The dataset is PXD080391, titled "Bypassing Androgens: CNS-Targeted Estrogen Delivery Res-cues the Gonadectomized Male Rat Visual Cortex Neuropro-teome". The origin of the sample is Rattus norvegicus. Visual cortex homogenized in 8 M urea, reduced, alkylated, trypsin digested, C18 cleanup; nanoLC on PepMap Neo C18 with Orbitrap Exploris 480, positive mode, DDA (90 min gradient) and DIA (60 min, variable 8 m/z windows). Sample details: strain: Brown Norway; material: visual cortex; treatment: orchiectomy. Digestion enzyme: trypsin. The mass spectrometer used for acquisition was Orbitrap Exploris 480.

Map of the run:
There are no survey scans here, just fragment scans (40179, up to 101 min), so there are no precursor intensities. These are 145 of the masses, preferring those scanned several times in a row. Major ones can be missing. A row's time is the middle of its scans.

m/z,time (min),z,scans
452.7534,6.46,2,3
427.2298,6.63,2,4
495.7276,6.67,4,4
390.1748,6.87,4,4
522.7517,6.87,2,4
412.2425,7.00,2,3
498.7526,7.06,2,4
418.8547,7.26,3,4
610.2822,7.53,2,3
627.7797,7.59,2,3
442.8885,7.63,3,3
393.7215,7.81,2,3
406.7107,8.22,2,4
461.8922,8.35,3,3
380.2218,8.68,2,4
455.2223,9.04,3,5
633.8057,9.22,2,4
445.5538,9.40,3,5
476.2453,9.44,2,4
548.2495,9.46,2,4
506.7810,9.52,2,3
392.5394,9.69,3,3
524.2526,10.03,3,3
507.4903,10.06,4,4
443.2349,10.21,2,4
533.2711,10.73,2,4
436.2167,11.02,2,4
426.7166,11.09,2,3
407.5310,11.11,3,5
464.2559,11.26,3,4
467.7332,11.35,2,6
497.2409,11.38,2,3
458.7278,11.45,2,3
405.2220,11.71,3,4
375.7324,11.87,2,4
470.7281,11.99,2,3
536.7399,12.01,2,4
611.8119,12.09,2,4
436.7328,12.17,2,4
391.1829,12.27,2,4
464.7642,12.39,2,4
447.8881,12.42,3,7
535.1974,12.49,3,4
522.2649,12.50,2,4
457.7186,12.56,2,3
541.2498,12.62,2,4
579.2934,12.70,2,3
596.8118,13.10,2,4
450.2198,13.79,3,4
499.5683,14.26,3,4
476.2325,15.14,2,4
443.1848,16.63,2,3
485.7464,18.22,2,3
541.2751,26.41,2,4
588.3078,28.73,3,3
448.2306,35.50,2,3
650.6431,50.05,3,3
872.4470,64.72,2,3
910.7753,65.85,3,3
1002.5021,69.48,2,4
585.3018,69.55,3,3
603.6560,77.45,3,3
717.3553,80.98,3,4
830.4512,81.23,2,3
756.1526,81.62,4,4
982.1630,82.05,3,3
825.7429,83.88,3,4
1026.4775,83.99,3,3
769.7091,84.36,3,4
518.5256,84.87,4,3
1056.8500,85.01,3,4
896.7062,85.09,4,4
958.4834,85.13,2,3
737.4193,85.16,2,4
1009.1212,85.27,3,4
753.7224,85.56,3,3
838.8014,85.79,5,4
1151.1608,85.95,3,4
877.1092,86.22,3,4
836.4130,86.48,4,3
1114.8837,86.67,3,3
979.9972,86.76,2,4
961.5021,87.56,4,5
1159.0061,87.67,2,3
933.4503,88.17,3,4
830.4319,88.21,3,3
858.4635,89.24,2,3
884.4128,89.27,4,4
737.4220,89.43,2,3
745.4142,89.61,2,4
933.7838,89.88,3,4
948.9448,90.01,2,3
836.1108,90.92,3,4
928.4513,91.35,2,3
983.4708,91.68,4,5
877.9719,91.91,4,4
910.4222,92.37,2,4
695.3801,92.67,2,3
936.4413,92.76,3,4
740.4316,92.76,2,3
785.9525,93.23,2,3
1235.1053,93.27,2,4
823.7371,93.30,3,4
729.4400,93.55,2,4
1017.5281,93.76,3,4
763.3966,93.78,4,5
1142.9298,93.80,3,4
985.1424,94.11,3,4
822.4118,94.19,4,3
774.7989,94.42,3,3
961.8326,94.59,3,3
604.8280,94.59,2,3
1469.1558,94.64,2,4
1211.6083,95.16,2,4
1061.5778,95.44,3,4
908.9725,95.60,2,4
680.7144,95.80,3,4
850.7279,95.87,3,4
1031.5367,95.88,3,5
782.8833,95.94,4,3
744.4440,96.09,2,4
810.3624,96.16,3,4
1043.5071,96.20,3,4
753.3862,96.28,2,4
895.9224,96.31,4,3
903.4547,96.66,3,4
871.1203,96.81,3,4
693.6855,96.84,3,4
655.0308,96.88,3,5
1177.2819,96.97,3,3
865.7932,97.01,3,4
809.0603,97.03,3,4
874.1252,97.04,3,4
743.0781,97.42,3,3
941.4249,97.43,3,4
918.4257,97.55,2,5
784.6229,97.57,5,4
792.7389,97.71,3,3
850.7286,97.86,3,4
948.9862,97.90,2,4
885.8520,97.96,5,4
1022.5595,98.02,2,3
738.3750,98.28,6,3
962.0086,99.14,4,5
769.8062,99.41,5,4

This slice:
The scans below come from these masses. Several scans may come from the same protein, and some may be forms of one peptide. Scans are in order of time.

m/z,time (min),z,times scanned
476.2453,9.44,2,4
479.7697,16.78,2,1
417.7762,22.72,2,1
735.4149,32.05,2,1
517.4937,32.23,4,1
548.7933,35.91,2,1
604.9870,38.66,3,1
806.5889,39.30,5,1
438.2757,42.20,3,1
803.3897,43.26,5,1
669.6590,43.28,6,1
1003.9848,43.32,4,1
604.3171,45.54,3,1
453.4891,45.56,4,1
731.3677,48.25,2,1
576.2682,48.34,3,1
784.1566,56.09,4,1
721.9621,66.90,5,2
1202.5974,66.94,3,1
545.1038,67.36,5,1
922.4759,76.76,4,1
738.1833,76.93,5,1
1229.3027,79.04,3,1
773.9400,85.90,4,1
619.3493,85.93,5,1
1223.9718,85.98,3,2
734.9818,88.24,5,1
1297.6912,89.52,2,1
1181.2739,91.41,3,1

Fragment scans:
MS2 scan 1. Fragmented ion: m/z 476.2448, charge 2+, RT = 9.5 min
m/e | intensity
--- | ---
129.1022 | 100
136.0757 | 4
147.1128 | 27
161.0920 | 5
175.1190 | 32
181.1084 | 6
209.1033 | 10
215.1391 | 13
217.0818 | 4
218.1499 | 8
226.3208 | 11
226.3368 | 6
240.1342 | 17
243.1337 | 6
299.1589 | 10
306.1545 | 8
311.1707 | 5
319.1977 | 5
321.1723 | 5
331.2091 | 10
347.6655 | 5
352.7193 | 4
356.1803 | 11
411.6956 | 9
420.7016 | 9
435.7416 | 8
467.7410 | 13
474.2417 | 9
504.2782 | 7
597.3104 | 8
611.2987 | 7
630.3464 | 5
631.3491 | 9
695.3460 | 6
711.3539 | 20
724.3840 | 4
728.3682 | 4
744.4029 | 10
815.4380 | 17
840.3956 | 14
Peptide matches:
1) KQWSTSSK (confidence 0.45)
2) EKM[+15.9949]DLTAK (confidence 0.20)
Protein: Phosphatidylinositol transfer protein, membrane-associated 2 (Pitpnm2, A0A8I6AUE0), if the peptide is right
Marked peaks, taking the likeliest candidate:
mz,ion
129.1022,y1-H2O
147.1128,y1
240.1342,b2-NH3
321.1723,y3
467.7410,precursor-NH3++
695.3460,y6
Further peaks fit a co-eluting peptide: IENHEGVR (2+, m/z 477.24): y1 175.1190, b2 243.1337, y3 331.2091, y5 597.3104, y6 711.3539, y7 840.3956

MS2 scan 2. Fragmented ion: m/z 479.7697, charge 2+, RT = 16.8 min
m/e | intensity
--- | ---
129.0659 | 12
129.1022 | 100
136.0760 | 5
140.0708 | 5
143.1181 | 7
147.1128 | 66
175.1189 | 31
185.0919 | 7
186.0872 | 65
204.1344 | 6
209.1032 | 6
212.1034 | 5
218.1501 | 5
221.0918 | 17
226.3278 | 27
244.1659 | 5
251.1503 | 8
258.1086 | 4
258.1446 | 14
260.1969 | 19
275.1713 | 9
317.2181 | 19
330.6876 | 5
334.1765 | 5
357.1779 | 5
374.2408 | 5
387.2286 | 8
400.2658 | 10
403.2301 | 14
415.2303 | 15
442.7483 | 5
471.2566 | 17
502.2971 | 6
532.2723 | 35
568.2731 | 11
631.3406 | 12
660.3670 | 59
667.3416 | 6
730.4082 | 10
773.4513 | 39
Peptide matches:
1) GQIKEVER (confidence 0.99)
Protein: Clathrin heavy chain 1 (Cltc, P11442)
Marked peaks:
mz,ion
175.1189,y1
186.0872,b2
330.6876,y5++
387.2286,y6++
403.2301,y3
442.7483,y7-NH3++
471.2566,precursor-NH3++
532.2723,y4
660.3670,y5
773.4513,y6

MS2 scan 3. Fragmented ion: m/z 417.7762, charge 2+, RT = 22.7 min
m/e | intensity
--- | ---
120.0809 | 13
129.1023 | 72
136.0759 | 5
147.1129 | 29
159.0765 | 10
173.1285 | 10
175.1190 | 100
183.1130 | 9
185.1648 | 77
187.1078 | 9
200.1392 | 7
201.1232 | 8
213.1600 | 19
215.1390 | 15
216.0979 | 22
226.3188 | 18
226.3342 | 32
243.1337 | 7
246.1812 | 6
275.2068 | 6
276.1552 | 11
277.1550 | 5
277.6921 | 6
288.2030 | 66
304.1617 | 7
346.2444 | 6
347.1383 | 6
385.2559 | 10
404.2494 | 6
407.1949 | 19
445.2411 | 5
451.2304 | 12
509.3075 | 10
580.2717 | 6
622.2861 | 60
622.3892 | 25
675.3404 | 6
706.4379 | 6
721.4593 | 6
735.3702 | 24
Peptide matches:
1) IVLYAKK (confidence 0.99)
Protein: Clathrin heavy chain 1 (Cltc, P11442)
Marked peaks:
mz,ion
129.1023,y1-H2O
136.0759,immonium Y
147.1129,y1
185.1648,a2
213.1600,b2
275.2068,y2
346.2444,y3
509.3075,y4
622.3892,y5
721.4593,y6

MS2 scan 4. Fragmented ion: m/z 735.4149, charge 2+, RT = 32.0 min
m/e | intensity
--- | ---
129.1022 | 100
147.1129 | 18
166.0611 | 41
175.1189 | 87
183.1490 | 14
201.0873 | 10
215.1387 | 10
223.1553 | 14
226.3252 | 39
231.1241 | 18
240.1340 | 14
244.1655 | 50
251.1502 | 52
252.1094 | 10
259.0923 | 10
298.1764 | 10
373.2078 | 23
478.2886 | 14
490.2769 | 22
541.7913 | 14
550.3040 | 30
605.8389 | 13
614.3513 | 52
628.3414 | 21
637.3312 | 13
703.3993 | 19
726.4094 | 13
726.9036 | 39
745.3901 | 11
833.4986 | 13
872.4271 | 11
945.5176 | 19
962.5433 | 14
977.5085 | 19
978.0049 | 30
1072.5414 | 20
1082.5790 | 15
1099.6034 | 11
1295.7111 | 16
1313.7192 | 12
Peptide matches:
1) LEKHELIEFRR (confidence 0.99)
Protein: Clathrin heavy chain 1 (Cltc, P11442)
Marked peaks:
mz,ion
175.1189,y1
215.1387,a2
478.2886,y3
490.2769,b4-H2O
541.7913,y8-NH3++
550.3040,y8++
605.8389,y9-NH3++
614.3513,y9++
637.3312,b5
726.4094,precursor-H2O++
726.9036,precursor-NH3++
833.4986,y6
945.5176,y7-NH3
962.5433,y7
1082.5790,y8-NH3
1099.6034,y8
1295.7111,b10

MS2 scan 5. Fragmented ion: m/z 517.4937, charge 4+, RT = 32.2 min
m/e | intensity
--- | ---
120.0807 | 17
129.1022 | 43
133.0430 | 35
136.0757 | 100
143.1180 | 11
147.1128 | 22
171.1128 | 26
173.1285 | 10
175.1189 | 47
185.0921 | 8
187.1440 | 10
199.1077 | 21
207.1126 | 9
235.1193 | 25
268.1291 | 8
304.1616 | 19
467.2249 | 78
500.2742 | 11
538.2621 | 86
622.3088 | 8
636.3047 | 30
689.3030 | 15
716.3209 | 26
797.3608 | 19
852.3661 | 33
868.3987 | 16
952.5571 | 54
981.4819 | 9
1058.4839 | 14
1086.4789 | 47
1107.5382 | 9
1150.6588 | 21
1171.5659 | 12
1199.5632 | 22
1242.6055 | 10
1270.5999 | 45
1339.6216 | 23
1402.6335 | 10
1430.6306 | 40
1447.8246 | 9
Peptide matches:
1) YC[+57.0215]EKRDPHLAC[+57.0215]VAYER (confidence 0.99)
Protein: Clathrin heavy chain 1 (Cltc, P11442)
Marked peaks:
mz,ion
133.0430,immonium C(cam)
136.0757,immonium Y
143.1180,VA-CO internal
171.1128,VA internal
175.1189,y1
235.1193,PH internal
304.1616,y2
467.2249,y3
538.2621,y4
797.3608,y6
852.3661,b6
868.3987,y7
981.4819,y8
1058.4839,a8
1086.4789,b8
1171.5659,a9
1199.5632,b9
1242.6055,a10
1270.5999,b10
1402.6335,a11
1430.6306,b11

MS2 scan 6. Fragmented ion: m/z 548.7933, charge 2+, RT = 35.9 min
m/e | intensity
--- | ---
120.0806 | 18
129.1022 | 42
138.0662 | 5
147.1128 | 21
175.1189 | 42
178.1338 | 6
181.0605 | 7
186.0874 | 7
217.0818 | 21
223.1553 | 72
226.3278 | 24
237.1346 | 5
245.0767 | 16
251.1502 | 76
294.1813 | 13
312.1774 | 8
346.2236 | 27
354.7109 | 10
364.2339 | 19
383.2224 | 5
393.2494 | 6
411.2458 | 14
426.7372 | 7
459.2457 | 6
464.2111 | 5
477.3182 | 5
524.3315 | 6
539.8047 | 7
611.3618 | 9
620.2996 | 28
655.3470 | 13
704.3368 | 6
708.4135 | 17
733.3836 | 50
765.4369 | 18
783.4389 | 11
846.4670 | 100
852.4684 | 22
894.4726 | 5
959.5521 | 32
Peptide matches:
1) ANQKFDVFK (confidence 0.99)
Protein: Cystatin-B (Cstb, P01041)
Marked peaks:
mz,ion
120.0806,immonium F
129.1022,y1-H2O
147.1128,y1
186.0874,b2
294.1813,y2
383.2224,y6-H2O++
393.2494,y3
655.3470,y5
704.3368,b6
765.4369,y6-H2O
783.4389,y6
894.4726,y7-NH3
Further peaks fit a co-eluting peptide: HLIIGVSSDR (2+, m/z 548.81): y1 175.1189, b2 251.1502, b3 364.2339, y4 464.2111, b4 477.3182, y6 620.2996, y7 733.3836, y8 846.4670, y9 959.5521

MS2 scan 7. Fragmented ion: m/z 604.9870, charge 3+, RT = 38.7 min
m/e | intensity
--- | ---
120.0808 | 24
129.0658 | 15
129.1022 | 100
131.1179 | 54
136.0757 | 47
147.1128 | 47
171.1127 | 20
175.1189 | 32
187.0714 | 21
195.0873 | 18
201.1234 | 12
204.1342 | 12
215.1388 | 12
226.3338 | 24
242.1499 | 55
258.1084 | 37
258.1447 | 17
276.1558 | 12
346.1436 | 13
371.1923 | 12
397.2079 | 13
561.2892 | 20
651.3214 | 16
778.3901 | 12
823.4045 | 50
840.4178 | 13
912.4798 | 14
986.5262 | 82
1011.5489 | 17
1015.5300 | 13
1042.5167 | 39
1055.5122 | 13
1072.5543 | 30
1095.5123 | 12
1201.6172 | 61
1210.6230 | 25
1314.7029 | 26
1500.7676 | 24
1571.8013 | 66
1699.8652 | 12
Peptide matches:
1) IQAGEISQPSREQLEK (confidence 0.99)
Protein: PYM homolog 1, exon junction complex associated factor (Pym1, A0ABK0LHF8)
Marked peaks:
mz,ion
129.1022,y1-H2O
147.1128,y1
242.1499,b2
258.1084,AGE internal
258.1447,y2-H2O
276.1558,y2
371.1923,EQL internal
986.5262,y8
1201.6172,y10
1314.7029,y11
1500.7676,y13
1571.8013,y14
1699.8652,y15

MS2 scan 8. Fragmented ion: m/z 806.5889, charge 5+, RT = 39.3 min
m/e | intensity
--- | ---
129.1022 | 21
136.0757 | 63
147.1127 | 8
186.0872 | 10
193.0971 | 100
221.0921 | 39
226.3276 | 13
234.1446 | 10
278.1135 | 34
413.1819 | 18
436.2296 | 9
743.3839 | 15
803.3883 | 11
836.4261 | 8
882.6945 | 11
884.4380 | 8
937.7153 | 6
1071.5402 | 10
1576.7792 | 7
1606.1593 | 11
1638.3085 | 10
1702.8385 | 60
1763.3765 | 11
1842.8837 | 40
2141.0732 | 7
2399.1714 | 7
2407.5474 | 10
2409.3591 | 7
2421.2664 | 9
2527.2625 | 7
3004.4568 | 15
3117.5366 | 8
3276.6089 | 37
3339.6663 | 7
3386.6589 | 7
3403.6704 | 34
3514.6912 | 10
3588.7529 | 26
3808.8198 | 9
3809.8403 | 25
Peptide matches:
1) GYGYGQGAGTLSM[+15.9949]DKGESLGIKHEEAPGHRPTTNPNASK (confidence 0.90)
Protein: Cysteine and glycine-rich protein 1 (Csrp1, P47875)
Marked peaks:
mz,ion
129.1022,y1-H2O
136.0757,immonium Y
147.1127,y1
186.0872,GQ internal
193.0971,a2
221.0921,b2
234.1446,y2
278.1135,b3
1576.7792,y15
1638.3085,y31++
1842.8837,y17
2141.0732,y20
2527.2625,y24
3004.4568,y28
3117.5366,y29
3339.6663,y33-CH4SO
3386.6589,y33-NH3
3403.6704,y33
3514.6912,y34-NH3
3588.7529,y35
3808.8198,y37
3809.8403,y37 13C

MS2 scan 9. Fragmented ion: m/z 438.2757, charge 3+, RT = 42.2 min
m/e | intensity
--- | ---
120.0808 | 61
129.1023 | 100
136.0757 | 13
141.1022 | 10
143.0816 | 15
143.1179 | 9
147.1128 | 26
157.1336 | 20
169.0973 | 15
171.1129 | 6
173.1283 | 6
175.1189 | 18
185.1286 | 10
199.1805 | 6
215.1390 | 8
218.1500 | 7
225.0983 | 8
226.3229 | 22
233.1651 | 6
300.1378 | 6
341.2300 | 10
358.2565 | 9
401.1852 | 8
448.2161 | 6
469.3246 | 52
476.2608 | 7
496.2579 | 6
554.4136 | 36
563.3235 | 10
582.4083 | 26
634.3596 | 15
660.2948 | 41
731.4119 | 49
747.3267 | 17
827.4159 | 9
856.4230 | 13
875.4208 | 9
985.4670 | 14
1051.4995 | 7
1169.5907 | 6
Peptide matches:
1) RALKIPAMTIAK (confidence 0.99)
Protein: 60 kDa heat shock protein, mitochondrial (Hspd1, P63039)
Marked peaks:
mz,ion
129.1023,y1-H2O
147.1128,y1
218.1500,y2
300.1378,PAM internal
341.2300,b3
401.1852,PAMT internal
469.3246,b4
554.4136,a5
563.3235,y5
582.4083,b5
634.3596,y6
731.4119,y7

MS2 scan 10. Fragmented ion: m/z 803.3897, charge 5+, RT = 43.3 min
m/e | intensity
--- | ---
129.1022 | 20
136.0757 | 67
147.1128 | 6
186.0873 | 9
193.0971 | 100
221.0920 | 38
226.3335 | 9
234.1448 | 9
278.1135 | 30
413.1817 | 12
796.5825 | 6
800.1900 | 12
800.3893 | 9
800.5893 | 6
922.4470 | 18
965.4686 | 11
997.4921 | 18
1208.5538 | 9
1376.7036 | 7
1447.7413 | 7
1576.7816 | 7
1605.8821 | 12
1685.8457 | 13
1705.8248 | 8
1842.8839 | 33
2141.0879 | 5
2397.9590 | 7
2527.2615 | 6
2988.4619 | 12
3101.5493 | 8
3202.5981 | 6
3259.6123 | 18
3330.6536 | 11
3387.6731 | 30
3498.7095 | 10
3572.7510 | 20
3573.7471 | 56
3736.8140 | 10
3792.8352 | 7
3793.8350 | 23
Relative to scan 8, the neutral mass is about 16.00 Da lighter. Recurring here: that scan's b2, b3, y1, y2, y15, y17, y20 and y24. Moved by the same mass: that scan's y28 to 2988.4619, y29 to 3101.5493, y33 to 3387.6731, y35 to 3572.7510, y37 to 3792.8352.
Peptide matches:
1) GYGYGQGAGTLSMDKGESLGIKHEEAPGHRPTTNPNASK (confidence 0.90)
Protein: Cysteine and glycine-rich protein 1 (Csrp1, P47875)
Marked peaks:
mz,ion
129.1022,y1-H2O
136.0757,immonium Y
147.1128,y1
186.0873,GQ internal
193.0971,a2
221.0920,b2
234.1448,y2
278.1135,b3
1376.7036,y13
1447.7413,y14
1576.7816,y15
1705.8248,y16
1842.8839,y17
2141.0879,y20
2527.2615,y24
2988.4619,y28
3101.5493,y29
3202.5981,y30
3259.6123,y31
3330.6536,y32
3387.6731,y33
3498.7095,y34-NH3
3572.7510,y35
3573.7471,y35 13C
3792.8352,y37
3793.8350,y37 13C

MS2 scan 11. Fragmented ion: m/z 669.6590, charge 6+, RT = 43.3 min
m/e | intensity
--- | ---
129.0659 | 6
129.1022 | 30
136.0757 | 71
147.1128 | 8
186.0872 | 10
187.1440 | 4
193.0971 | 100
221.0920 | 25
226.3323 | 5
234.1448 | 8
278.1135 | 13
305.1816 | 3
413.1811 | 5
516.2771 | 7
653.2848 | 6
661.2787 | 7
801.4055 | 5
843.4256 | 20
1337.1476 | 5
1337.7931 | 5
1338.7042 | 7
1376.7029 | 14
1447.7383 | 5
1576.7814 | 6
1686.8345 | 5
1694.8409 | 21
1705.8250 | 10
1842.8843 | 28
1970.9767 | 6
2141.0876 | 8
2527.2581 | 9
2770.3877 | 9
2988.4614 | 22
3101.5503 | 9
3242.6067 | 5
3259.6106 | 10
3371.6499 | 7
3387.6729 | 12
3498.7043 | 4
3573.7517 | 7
Same neutral mass as scan 10, in a different charge state and at about the same time. Shared peaks include scan 10's y16, y17, y20, y24, y28, y29, y31 and y33.
Peptide matches:
1) GYGYGQGAGTLSMDKGESLGIKHEEAPGHRPTTNPNASK (confidence 0.99)
Protein: Cysteine and glycine-rich protein 1 (Csrp1, P47875)
Marked peaks:
mz,ion
129.0659,GA internal
129.1022,y1-H2O
136.0757,immonium Y
147.1128,y1
186.0872,GQ internal
193.0971,a2
221.0920,b2
234.1448,y2
278.1135,b3
305.1816,y3
516.2771,y5
1376.7029,y13
1447.7383,y14
1576.7814,y15
1705.8250,y16
1842.8843,y17
1970.9767,y18
2141.0876,y20
2527.2581,y24
2770.3877,y26
2988.4614,y28
3101.5503,y29
3242.6067,y31-NH3
3259.6106,y31
3387.6729,y33
3498.7043,y34-NH3

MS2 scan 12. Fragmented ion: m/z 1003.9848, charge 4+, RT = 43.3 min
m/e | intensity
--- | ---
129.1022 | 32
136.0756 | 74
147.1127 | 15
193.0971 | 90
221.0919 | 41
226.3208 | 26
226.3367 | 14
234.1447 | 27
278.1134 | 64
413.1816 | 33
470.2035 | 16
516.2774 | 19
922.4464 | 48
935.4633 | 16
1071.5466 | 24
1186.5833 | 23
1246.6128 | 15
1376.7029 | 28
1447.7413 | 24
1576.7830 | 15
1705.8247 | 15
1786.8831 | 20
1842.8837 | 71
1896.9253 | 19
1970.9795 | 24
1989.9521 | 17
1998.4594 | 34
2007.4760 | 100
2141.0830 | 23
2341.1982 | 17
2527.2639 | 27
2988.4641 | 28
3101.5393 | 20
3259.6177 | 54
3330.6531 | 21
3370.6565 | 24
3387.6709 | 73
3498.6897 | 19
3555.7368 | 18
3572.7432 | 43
The same neutral mass as scan 11, in a different charge state and at about the same time. Recurring here: that scan's y17, y18, y20, y24, y28, y29, y31 and y33.
Peptide matches:
1) GYGYGQGAGTLSMDKGESLGIKHEEAPGHRPTTNPNASK (confidence 0.99)
Protein: Cysteine and glycine-rich protein 1 (Csrp1, P47875)
Marked peaks:
mz,ion
129.1022,y1-H2O
136.0756,immonium Y
147.1127,y1
193.0971,a2
221.0919,b2
234.1447,y2
278.1134,b3
516.2774,y5
1376.7029,y13
1447.7413,y14
1576.7830,y15
1705.8247,y16
1786.8831,y35++
1842.8837,y17
1896.9253,y37++
1970.9795,y18
2141.0830,y20
2341.1982,y22
2527.2639,y24
2988.4641,y28
3101.5393,y29
3259.6177,y31
3330.6531,y32
3370.6565,y33-NH3
3387.6709,y33
3498.6897,y34-NH3
3555.7368,y35-NH3
3572.7432,y35

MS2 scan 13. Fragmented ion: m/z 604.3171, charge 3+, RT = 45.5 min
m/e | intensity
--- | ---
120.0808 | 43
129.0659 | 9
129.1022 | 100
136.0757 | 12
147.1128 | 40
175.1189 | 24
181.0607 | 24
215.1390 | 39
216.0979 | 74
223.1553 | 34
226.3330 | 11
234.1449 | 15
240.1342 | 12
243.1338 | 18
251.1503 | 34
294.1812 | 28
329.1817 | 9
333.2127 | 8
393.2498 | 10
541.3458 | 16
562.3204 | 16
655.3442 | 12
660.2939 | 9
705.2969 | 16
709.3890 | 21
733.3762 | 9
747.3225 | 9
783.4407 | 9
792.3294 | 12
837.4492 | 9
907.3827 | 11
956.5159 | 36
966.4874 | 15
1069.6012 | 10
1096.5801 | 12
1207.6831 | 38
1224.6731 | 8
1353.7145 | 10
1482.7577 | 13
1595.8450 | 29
Against scan 6, this peptide measures about 714.36 Da heavier. Shared peaks include that scan's y1, y2, y3, y5 and y6.
Peptide matches:
1) SQLEEKANQKFDVFK (confidence 0.99)
Protein: Cystatin-B (Cstb, P01041)
Marked peaks:
mz,ion
120.0808,immonium F
129.1022,y1-H2O
147.1128,y1
216.0979,b2
294.1812,y2
329.1817,b3
393.2498,y3
655.3442,y5
733.3762,y12-NH3++
783.4407,y6
1096.5801,y9
1224.6731,y10
1353.7145,y11
1482.7577,y12
1595.8450,y13
Further peaks fit a co-eluting peptide: ELEQFTQVSK (2+, m/z 604.81): y2 234.1449, b2 243.1338, y3 333.2127, y5 562.3204, y6 709.3890, y7 837.4492, y8 966.4874

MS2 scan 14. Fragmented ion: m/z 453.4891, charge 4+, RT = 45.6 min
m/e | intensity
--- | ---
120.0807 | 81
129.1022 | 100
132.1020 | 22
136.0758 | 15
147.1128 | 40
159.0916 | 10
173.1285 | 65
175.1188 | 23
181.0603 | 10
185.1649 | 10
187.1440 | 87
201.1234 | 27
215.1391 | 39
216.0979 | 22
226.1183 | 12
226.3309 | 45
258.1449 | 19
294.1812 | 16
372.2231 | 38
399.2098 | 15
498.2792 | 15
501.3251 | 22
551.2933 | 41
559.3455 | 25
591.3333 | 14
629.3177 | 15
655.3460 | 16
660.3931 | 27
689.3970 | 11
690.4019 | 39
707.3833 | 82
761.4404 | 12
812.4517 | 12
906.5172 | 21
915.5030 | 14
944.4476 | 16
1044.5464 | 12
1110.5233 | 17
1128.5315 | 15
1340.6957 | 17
Same neutral mass as scan 13, at another charge and at about the same time. Recurring here: scan 13's b2, y1, y2 and y5.
Peptide matches:
1) SQLEEKANQKFDVFK (confidence 0.90)
Protein: Cystatin-B (Cstb, P01041)
Marked peaks:
mz,ion
120.0807,immonium F
129.1022,y1-H2O
147.1128,y1
216.0979,b2
294.1812,y2
655.3460,y5

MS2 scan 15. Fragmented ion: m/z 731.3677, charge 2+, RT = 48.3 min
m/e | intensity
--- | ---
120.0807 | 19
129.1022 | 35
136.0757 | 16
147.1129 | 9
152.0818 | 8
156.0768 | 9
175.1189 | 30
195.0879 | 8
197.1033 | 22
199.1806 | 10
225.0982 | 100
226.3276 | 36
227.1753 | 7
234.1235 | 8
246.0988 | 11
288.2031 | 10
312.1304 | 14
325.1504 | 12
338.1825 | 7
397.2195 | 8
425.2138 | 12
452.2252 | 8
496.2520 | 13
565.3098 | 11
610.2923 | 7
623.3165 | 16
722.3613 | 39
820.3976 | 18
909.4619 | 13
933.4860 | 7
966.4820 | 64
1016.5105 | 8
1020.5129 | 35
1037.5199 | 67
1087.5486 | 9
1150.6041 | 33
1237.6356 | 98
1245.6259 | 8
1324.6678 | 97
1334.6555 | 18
Peptide matches:
1) HSSLAGCQIINYR (confidence 0.99)
Protein: Clathrin heavy chain 1 (Cltc, P11442)
Marked peaks:
mz,ion
136.0757,immonium Y
175.1189,y1
197.1033,a2
199.1806,II-CO internal
225.0982,b2
227.1753,II internal
312.1304,b3
338.1825,y2
397.2195,a4
425.2138,b4
452.2252,y3
496.2520,b5
565.3098,y4
722.3613,precursor-H2O++
909.4619,y7
966.4820,y8
1037.5199,y9
1150.6041,y10
1237.6356,y11
1324.6678,y12

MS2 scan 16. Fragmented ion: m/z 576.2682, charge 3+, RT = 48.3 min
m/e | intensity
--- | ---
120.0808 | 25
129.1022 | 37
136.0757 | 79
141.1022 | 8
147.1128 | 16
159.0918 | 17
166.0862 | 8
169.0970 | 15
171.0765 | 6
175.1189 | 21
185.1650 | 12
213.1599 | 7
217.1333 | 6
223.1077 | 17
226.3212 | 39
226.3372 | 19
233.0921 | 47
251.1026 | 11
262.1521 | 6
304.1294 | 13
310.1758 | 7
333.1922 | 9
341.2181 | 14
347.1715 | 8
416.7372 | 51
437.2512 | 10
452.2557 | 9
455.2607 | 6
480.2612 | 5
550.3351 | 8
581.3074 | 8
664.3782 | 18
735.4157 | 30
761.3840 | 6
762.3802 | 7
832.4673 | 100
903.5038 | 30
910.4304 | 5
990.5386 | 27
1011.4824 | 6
Peptide matches:
1) M[+15.9949]KAHTMTDDVTFWK (confidence 0.60)
2) MKAHTM[+15.9949]TDDVTFWK (confidence 0.30)
Protein: Clathrin heavy chain 1 (Cltc, P11442)
Marked peaks, taking the likeliest candidate:
mz,ion
120.0808,immonium F
129.1022,y1-H2O
147.1128,y1
159.0918,immonium W
333.1922,y2
347.1715,b3
480.2612,y3
581.3074,y4
910.4304,y7
1011.4824,y8

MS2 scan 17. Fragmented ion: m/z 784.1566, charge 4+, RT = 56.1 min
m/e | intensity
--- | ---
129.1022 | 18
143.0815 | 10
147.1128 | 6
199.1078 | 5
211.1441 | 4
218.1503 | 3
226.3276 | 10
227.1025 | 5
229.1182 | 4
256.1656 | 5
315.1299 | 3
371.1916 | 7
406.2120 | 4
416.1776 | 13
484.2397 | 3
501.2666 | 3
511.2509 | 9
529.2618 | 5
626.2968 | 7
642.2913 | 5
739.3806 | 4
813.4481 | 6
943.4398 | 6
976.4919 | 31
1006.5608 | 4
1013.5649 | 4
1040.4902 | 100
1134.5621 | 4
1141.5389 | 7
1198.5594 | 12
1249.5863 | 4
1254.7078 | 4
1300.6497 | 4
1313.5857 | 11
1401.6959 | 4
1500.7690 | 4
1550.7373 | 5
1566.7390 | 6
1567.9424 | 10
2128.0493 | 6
Peptide matches:
1) SKPELPPGLSPEATTQVTPSRPDSGEAGLSK (confidence 0.60)
Protein: PYM homolog 1, exon junction complex associated factor (Pym1, A0ABK0LHF8), if the peptide is right
Marked peaks:
mz,ion
129.1022,y1-H2O
147.1128,y1
199.1078,b2-NH3
943.4398,y10-NH3
1006.5608,b10
1300.6497,y13
1401.6959,y14
1500.7690,y15
2128.0493,y21

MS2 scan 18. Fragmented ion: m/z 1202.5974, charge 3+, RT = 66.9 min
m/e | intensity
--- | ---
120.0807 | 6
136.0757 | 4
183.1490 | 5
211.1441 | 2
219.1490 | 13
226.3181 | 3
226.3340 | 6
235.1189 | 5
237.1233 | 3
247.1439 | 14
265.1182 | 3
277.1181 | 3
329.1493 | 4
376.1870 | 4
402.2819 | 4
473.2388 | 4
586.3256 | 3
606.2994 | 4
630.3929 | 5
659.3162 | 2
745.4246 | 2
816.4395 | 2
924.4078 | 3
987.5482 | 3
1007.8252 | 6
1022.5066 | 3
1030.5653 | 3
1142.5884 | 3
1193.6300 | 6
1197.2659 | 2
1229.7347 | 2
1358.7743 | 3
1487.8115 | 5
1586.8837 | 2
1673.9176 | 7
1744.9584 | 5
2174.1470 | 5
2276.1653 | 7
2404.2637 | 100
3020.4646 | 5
Peptide matches:
1) VFEPLPHENKPLTLSSYQTDKEKHDELTYF (confidence 0.60)
Protein: Cystatin-B (Cstb, P01041), if the peptide is right
Marked peaks:
mz,ion
120.0807,immonium F
136.0757,immonium Y
219.1490,a2
247.1439,b2
329.1493,y2
376.1870,b3
473.2388,b4
586.3256,b5
606.2994,PHENK internal
924.4078,y7
3020.4646,y25
Further peaks fit a co-eluting peptide: MVNSNLASVEELKEIDVEVRK (2+, m/z 1201.63): y3 402.2819, y5 630.3929, b6 659.3162, y6 745.4246, y8 987.5482

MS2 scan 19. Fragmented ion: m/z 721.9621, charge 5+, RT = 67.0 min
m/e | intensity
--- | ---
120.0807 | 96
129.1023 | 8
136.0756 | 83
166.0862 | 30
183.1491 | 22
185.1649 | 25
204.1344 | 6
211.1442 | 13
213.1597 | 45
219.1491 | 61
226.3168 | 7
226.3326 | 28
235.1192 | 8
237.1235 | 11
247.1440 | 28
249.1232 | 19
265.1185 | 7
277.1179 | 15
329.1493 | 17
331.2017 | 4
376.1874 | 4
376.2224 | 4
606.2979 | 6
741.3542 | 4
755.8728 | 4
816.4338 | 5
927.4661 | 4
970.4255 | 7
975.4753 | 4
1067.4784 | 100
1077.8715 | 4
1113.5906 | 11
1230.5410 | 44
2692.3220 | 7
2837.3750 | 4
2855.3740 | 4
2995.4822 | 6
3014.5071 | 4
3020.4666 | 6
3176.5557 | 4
Peptide matches:
1) VFEPLPHENKPLTLSSYQTDKEKHDELTYF (confidence 0.60)
Protein: Cystatin-B (Cstb, P01041), if the peptide is right
Marked peaks:
mz,ion
120.0807,immonium F
136.0756,immonium Y
166.0862,y1
183.1491,PL-CO internal
211.1442,PL internal
219.1491,a2
235.1192,PH internal
237.1235,TY-CO internal
247.1440,b2
249.1232,FE-CO internal
265.1185,TY internal
277.1179,FE internal
329.1493,y2
376.1874,b3
606.2979,PHENK internal
3020.4666,y25
Further peaks fit a co-eluting peptide: VLYPNDNFFEGK (2+, m/z 721.85): y2 204.1344, b2 213.1597, b3 376.2224, y6 741.3542, y8 970.4255, y9 1067.4784, y10 1230.5410

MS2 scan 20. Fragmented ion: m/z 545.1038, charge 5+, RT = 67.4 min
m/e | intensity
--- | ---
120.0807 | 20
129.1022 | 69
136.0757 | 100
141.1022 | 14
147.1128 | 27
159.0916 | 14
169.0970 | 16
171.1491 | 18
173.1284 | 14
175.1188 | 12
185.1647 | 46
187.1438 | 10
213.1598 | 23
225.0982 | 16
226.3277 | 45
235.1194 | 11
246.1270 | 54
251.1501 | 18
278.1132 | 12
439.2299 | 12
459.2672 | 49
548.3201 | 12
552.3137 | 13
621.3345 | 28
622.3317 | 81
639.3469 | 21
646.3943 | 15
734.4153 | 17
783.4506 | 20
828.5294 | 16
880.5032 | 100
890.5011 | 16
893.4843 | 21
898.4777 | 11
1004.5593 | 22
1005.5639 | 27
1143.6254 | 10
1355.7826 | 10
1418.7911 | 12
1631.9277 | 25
Peptide matches:
1) C[+57.0215]IPALDSLKPANEDQKIGIEIIKR (confidence 0.60)
Protein: 60 kDa heat shock protein, mitochondrial (Hspd1, P63039), if the peptide is right
Marked peaks:
mz,ion
175.1188,y1
246.1270,a2
828.5294,y7
Further peaks fit a co-eluting peptide: GGYVLHIGTIYGNLR (3+, m/z 544.97): b3 278.1132, y4 459.2672, y5 622.3317, y8 893.4843, b9 898.4777, y10 1143.6254, y12 1355.7826

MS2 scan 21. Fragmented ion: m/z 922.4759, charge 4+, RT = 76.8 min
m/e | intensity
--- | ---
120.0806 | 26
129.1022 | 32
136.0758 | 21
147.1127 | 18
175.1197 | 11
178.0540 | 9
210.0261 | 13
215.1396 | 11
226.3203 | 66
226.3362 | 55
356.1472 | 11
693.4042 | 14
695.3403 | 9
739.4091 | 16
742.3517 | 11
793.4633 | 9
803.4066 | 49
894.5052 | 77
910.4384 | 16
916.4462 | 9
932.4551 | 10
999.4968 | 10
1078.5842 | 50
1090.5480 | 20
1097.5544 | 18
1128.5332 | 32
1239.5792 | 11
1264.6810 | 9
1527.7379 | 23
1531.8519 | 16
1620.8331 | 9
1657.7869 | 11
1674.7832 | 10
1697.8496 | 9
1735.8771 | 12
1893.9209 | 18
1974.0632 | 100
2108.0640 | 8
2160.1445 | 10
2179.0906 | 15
Peptide matches:
1) QSKPVTTPEEIAQVATISAN[+0.9840]GDKDIGNIISDAM[+15.9949]KK (confidence 0.50)
Protein: 60 kDa heat shock protein, mitochondrial (Hspd1, P63039), if the peptide is right
Marked peaks:
mz,ion
129.1022,y1-H2O
147.1127,y1
695.3403,y6
1097.5544,b10
1620.8331,y15
1697.8496,b33-H2O++
1735.8771,y16
1893.9209,y18
2108.0640,y20
2179.0906,y21

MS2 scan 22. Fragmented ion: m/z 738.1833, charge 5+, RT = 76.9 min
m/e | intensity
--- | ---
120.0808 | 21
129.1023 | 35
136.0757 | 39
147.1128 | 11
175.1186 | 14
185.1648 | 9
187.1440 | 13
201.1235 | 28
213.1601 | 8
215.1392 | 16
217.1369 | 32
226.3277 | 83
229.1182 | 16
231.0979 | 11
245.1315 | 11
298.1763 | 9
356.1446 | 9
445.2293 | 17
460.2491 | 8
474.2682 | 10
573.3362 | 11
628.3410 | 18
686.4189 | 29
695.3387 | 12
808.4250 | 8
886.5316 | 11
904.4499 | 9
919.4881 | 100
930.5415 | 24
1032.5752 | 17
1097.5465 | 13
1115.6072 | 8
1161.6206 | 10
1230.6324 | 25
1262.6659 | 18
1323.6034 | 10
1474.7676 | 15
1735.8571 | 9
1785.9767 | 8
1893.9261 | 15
Peptide matches:
1) QSKPVTTPEEIAQVATISAN[+0.9840]GDKDIGNIISDAM[+15.9949]KK (confidence 0.45)
2) QSKPVTTPEEIAQVATISANGDKDIGN[+0.9840]IISDAM[+15.9949]KK (confidence 0.05)
Protein: 60 kDa heat shock protein, mitochondrial (Hspd1, P63039), if the peptide is right
Marked peaks, taking the likeliest candidate:
mz,ion
129.1023,y1-H2O
147.1128,y1
695.3387,y6
808.4250,y7
1097.5465,b10
1735.8571,y16
1893.9261,y18

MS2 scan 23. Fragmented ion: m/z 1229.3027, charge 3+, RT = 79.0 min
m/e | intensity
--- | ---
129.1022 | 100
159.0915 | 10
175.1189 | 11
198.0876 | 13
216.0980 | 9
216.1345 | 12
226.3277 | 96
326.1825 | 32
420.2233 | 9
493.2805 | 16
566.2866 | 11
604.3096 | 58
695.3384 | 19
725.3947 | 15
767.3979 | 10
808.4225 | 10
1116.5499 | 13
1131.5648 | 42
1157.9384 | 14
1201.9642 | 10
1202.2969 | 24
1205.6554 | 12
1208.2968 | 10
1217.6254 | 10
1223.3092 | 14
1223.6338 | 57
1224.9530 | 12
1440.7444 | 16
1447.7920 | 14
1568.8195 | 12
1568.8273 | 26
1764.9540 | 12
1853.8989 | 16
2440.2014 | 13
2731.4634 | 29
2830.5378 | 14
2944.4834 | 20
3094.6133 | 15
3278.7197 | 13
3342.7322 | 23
Peptide matches:
1) QSKPVTTPEEIAQVATISANGDKDIGNIISDAM[+15.9949]KK (confidence 0.60)
Protein: 60 kDa heat shock protein, mitochondrial (Hspd1, P63039), if the peptide is right
Marked peaks:
mz,ion
129.1022,y1-H2O
198.0876,b2-H2O
216.0980,b2
326.1825,b3-H2O
493.2805,y4
695.3384,y6
808.4225,y7
1205.6554,y11
1223.3092,precursor-H2O+++
1223.6338,precursor-NH3+++
2944.4834,y28
3278.7197,y32-CH4SO
3342.7322,y32

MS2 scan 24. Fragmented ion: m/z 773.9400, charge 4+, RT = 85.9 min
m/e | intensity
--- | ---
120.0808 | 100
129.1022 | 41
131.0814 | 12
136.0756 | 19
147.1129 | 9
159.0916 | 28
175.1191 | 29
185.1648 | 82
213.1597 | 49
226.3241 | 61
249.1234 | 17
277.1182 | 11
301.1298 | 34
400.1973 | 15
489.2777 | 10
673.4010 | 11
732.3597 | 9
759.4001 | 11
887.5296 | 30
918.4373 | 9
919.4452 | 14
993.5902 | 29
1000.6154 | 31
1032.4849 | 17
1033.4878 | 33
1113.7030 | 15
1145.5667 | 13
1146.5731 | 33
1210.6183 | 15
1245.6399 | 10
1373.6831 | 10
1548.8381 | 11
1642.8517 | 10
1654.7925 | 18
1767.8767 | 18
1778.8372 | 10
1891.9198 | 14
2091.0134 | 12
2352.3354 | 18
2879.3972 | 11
Peptide matches:
1) IVLDNSVFSEHRNLQNLLILTAIKADR (confidence 0.90)
Protein: Clathrin heavy chain 1 (Cltc, P11442)
Marked peaks:
mz,ion
120.0808,immonium F
175.1191,y1
185.1648,a2
213.1597,b2
489.2777,y4
673.4010,y6
887.5296,y8
1000.6154,y9
1113.7030,y10
2352.3354,y20

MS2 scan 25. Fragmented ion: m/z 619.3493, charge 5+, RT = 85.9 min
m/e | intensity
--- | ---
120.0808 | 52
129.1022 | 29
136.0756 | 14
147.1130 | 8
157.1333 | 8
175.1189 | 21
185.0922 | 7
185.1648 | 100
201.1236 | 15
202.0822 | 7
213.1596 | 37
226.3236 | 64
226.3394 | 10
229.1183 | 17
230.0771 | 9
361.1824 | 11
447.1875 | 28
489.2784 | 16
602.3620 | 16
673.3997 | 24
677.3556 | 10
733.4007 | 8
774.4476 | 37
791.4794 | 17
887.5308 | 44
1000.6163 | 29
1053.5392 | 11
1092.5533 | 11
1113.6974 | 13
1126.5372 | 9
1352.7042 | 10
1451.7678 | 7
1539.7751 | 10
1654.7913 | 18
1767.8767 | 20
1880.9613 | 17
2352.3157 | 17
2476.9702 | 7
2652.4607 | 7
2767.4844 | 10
Same neutral mass as scan 24, in a different charge state and at about the same time. Recurring here: that scan's b2, y1, y4, y6, y8, y9, y10 and y20.
Peptide matches:
1) IVLDNSVFSEHRNLQNLLILTAIKADR (confidence 0.99)
Protein: Clathrin heavy chain 1 (Cltc, P11442)
Marked peaks:
mz,ion
120.0808,immonium F
175.1189,y1
185.1648,a2
201.1236,LD-CO internal
202.0822,NS internal
213.1596,b2
229.1183,LD internal
230.0771,DN internal
361.1824,y3
489.2784,y4
602.3620,y5
673.3997,y6
774.4476,y7
887.5308,y8
1000.6163,y9
1113.6974,y10
2352.3157,y20
2652.4607,y23
2767.4844,y24

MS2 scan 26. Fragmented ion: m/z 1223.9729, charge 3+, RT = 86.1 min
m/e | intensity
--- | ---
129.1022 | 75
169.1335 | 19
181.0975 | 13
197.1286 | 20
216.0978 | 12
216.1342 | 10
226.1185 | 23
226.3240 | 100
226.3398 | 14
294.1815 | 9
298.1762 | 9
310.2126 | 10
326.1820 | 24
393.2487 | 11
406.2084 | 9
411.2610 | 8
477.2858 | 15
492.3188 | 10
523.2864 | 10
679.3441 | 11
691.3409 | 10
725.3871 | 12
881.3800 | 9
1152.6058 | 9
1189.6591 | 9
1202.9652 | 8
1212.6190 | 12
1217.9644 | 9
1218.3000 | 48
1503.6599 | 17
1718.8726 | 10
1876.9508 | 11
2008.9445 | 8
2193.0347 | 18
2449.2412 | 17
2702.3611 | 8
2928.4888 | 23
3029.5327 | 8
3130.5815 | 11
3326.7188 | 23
Peptide matches:
1) QSKPVTTPEEIAQVATISANGDKDIGNIISDAMKK (confidence 0.90)
Protein: 60 kDa heat shock protein, mitochondrial (Hspd1, P63039)
Marked peaks:
mz,ion
129.1022,y1-H2O
216.0978,b2
298.1762,PVT internal
326.1820,b3-H2O
477.2858,y4
523.2864,b5-NH3
679.3441,y6
725.3871,b7-NH3
1189.6591,y11
1217.9644,precursor-H2O+++
1218.3000,precursor-NH3+++
1718.8726,y16
1876.9508,y18
2928.4888,y28
3029.5327,y29
3130.5815,y30
3326.7188,y32

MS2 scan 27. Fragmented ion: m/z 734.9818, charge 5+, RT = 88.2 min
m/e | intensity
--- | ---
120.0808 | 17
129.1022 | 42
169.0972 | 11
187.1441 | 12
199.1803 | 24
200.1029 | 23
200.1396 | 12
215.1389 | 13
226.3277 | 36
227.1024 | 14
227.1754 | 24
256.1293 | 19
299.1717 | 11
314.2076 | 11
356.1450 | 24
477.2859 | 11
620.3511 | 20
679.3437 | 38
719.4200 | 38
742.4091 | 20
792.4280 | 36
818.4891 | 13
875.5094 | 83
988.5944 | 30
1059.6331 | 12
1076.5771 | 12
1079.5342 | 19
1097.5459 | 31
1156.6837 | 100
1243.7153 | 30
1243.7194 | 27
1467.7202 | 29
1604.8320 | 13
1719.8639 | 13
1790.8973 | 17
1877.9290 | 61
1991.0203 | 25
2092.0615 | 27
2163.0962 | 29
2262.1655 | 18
Compared with scan 26, this peptide measures about 0.98 Da heavier. Recurring here: that scan's y4 and y6. Moved by the same mass: that scan's y16 to 1719.8639, y18 to 1877.9290.
Peptide matches:
1) QSKPVTTPEEIAQVATISAN[+0.9840]GDKDIGNIISDAMKK (confidence 0.85)
Protein: 60 kDa heat shock protein, mitochondrial (Hspd1, P63039)
Marked peaks:
mz,ion
129.1022,y1-H2O
299.1717,AQV internal
314.2076,IIS internal
356.1450,PEE internal
477.2859,y4
679.3437,y6
742.4091,b7
792.4280,y7
1076.5771,y10
1079.5342,b10-H2O
1097.5459,b10
1604.8320,y15
1719.8639,y16
1790.8973,y17
1877.9290,y18
1991.0203,y19
2092.0615,y20
2163.0962,y21
2262.1655,y22

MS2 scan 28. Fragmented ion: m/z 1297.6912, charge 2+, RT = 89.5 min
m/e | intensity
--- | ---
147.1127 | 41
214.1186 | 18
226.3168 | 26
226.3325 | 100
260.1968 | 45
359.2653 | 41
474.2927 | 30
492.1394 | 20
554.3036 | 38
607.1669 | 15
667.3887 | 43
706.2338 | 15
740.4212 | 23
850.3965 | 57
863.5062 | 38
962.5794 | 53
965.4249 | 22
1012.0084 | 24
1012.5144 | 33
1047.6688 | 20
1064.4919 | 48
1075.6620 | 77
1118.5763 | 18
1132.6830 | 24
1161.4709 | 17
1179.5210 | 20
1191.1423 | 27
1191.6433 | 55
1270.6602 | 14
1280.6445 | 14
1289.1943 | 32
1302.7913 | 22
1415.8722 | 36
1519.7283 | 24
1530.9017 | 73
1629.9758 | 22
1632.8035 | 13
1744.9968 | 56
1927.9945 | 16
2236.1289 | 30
Peptide matches:
1) VNPSRLPVVIGGLLDVDC[+57.0215]SEDVIK (confidence 0.99)
Protein: Clathrin heavy chain 1 (Cltc, P11442)
Marked peaks:
mz,ion
147.1127,y1
214.1186,b2
260.1968,y2
359.2653,y3
474.2927,y4
492.1394,DC[+57.0215]SE internal
554.3036,b5
667.3887,b6
850.3965,y7
863.5062,b8
962.5794,b9
965.4249,y8
1047.6688,a10
1064.4919,y9
1075.6620,b10
1118.5763,b21++
1132.6830,b11
1179.5210,y10
1191.1423,y22++
1191.6433,y22++ 13C
1289.1943,precursor-NH3++
1302.7913,b13
1415.8722,b14
1519.7283,y14
1530.9017,b15
1629.9758,b16
1632.8035,y15
1744.9968,b17
1927.9945,y18
2236.1289,b21

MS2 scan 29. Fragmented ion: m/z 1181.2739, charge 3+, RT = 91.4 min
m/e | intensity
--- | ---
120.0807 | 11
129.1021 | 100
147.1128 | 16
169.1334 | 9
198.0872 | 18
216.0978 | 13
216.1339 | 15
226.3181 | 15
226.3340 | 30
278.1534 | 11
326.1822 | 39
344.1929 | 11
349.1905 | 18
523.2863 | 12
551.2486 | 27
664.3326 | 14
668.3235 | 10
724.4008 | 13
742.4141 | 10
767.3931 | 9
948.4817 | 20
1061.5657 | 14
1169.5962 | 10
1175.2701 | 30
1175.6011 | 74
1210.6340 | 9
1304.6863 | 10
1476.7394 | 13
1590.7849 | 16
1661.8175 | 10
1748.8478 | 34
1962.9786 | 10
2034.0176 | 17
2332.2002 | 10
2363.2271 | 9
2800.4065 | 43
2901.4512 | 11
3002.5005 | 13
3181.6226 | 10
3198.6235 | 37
Compared with scan 26, the neutral mass is about 128.10 Da lighter. The peaks in common include that scan's b2. Shifted by that mass: scan 26's y4 to 349.1905 (y3 here), y6 to 551.2486 (y5 here), y11 to 1061.5657 (y10 here), y16 to 1590.7849 (y15 here), y18 to 1748.8478 (y17 here).
Peptide matches:
1) QSKPVTTPEEIAQVATISANGDKDIGNIISDAMK (confidence 0.99)
Protein: 60 kDa heat shock protein, mitochondrial (Hspd1, P63039)
Marked peaks:
mz,ion
129.1021,y1-H2O
147.1128,y1
198.0872,b2-H2O
216.0978,b2
216.1339,SK internal
278.1534,y2
326.1822,b3-H2O
344.1929,b3
349.1905,y3
523.2863,b5-NH3
551.2486,y5
664.3326,y6
668.3235,PEEIAQ internal
724.4008,b7-H2O
742.4141,b7
948.4817,y9
1061.5657,y10
1175.2701,precursor-H2O+++
1175.6011,precursor-NH3+++
1210.6340,b11
1304.6863,y12
1476.7394,y14
1590.7849,y15
1661.8175,y16
1748.8478,y17
1962.9786,y19
2034.0176,y20
2332.2002,y23
2800.4065,y27
2901.4512,y28
3002.5005,y29
3198.6235,y31

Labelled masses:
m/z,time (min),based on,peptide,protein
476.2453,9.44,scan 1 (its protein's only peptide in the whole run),KQWSTSSK (only a guess),"Pitpnm2, if the peptide is right (rests on one peptide)"
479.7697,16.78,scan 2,GQIKEVER,Cltc
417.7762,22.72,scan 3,IVLYAKK,Cltc
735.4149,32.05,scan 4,LEKHELIEFRR,Cltc
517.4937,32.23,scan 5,YC[+57.0215]EKRDPHLAC[+57.0215]VAYER,Cltc
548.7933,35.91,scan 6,ANQKFDVFK,Cstb
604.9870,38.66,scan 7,IQAGEISQPSREQLEK,Pym1
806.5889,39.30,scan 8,GYGYGQGAGTLSM[+15.9949]DKGESLGIKHEEAPGHRPTTNPNASK,Csrp1
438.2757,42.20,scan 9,RALKIPAMTIAK,Hspd1
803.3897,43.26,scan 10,GYGYGQGAGTLSMDKGESLGIKHEEAPGHRPTTNPNASK,Csrp1
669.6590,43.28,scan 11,GYGYGQGAGTLSMDKGESLGIKHEEAPGHRPTTNPNASK,Csrp1
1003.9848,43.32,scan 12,GYGYGQGAGTLSMDKGESLGIKHEEAPGHRPTTNPNASK,Csrp1
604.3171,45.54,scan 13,SQLEEKANQKFDVFK,Cstb
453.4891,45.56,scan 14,SQLEEKANQKFDVFK,Cstb
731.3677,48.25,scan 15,HSSLAGCQIINYR,Cltc
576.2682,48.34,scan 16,M[+15.9949]KAHTMTDDVTFWK (site uncertain),Cltc
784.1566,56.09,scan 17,SKPELPPGLSPEATTQVTPSRPDSGEAGLSK (uncertain),"Pym1, if the peptide is right"
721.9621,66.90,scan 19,VFEPLPHENKPLTLSSYQTDKEKHDELTYF (uncertain),"Cstb, if the peptide is right"
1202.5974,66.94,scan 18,VFEPLPHENKPLTLSSYQTDKEKHDELTYF (uncertain),"Cstb, if the peptide is right"
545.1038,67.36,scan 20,C[+57.0215]IPALDSLKPANEDQKIGIEIIKR (uncertain),"Hspd1, if the peptide is right"
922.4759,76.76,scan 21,QSKPVTTPEEIAQVATISAN[+0.9840]GDKDIGNIISDAM[+15.9949]KK (uncertain),"Hspd1, if the peptide is right"
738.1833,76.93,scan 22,QSKPVTTPEEIAQVATISAN[+0.9840]GDKDIGNIISDAM[+15.9949]KK (only a guess),"Hspd1, if the peptide is right"
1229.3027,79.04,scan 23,QSKPVTTPEEIAQVATISANGDKDIGNIISDAM[+15.9949]KK (uncertain),"Hspd1, if the peptide is right"
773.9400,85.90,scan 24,IVLDNSVFSEHRNLQNLLILTAIKADR,Cltc
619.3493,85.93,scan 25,IVLDNSVFSEHRNLQNLLILTAIKADR,Cltc
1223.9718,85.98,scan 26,QSKPVTTPEEIAQVATISANGDKDIGNIISDAMKK,Hspd1
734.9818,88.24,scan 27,QSKPVTTPEEIAQVATISAN[+0.9840]GDKDIGNIISDAMKK,Hspd1
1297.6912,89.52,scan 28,VNPSRLPVVIGGLLDVDC[+57.0215]SEDVIK,Cltc
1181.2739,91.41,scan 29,QSKPVTTPEEIAQVATISANGDKDIGNIISDAMK,Hspd1

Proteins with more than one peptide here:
- Scans 2, 3, 4, 5, 15, 16, 24, 25 and 28: 8 peptides of Clathrin heavy chain 1 (Cltc, P11442). These scans cover residues 99-112, 145-157, 501-507, 739-746, 807-830, 908-923, 1011-1037 and 1499-1509 of its 1675 residues.
- Scans 6, 13 and 14: 2 peptides of Cystatin-B (Cstb, P01041). These scans cover residues 25-39 of its 98 residues. Scans 18 and 19 may belong here too.
- Scans 9, 26, 27 and 29: 3 peptides of 60 kDa heat shock protein, mitochondrial (Hspd1, P63039). These scans cover residues 158-192 and 470-481 of its 573 residues. Scans 20, 21, 22 and 23 may belong here too.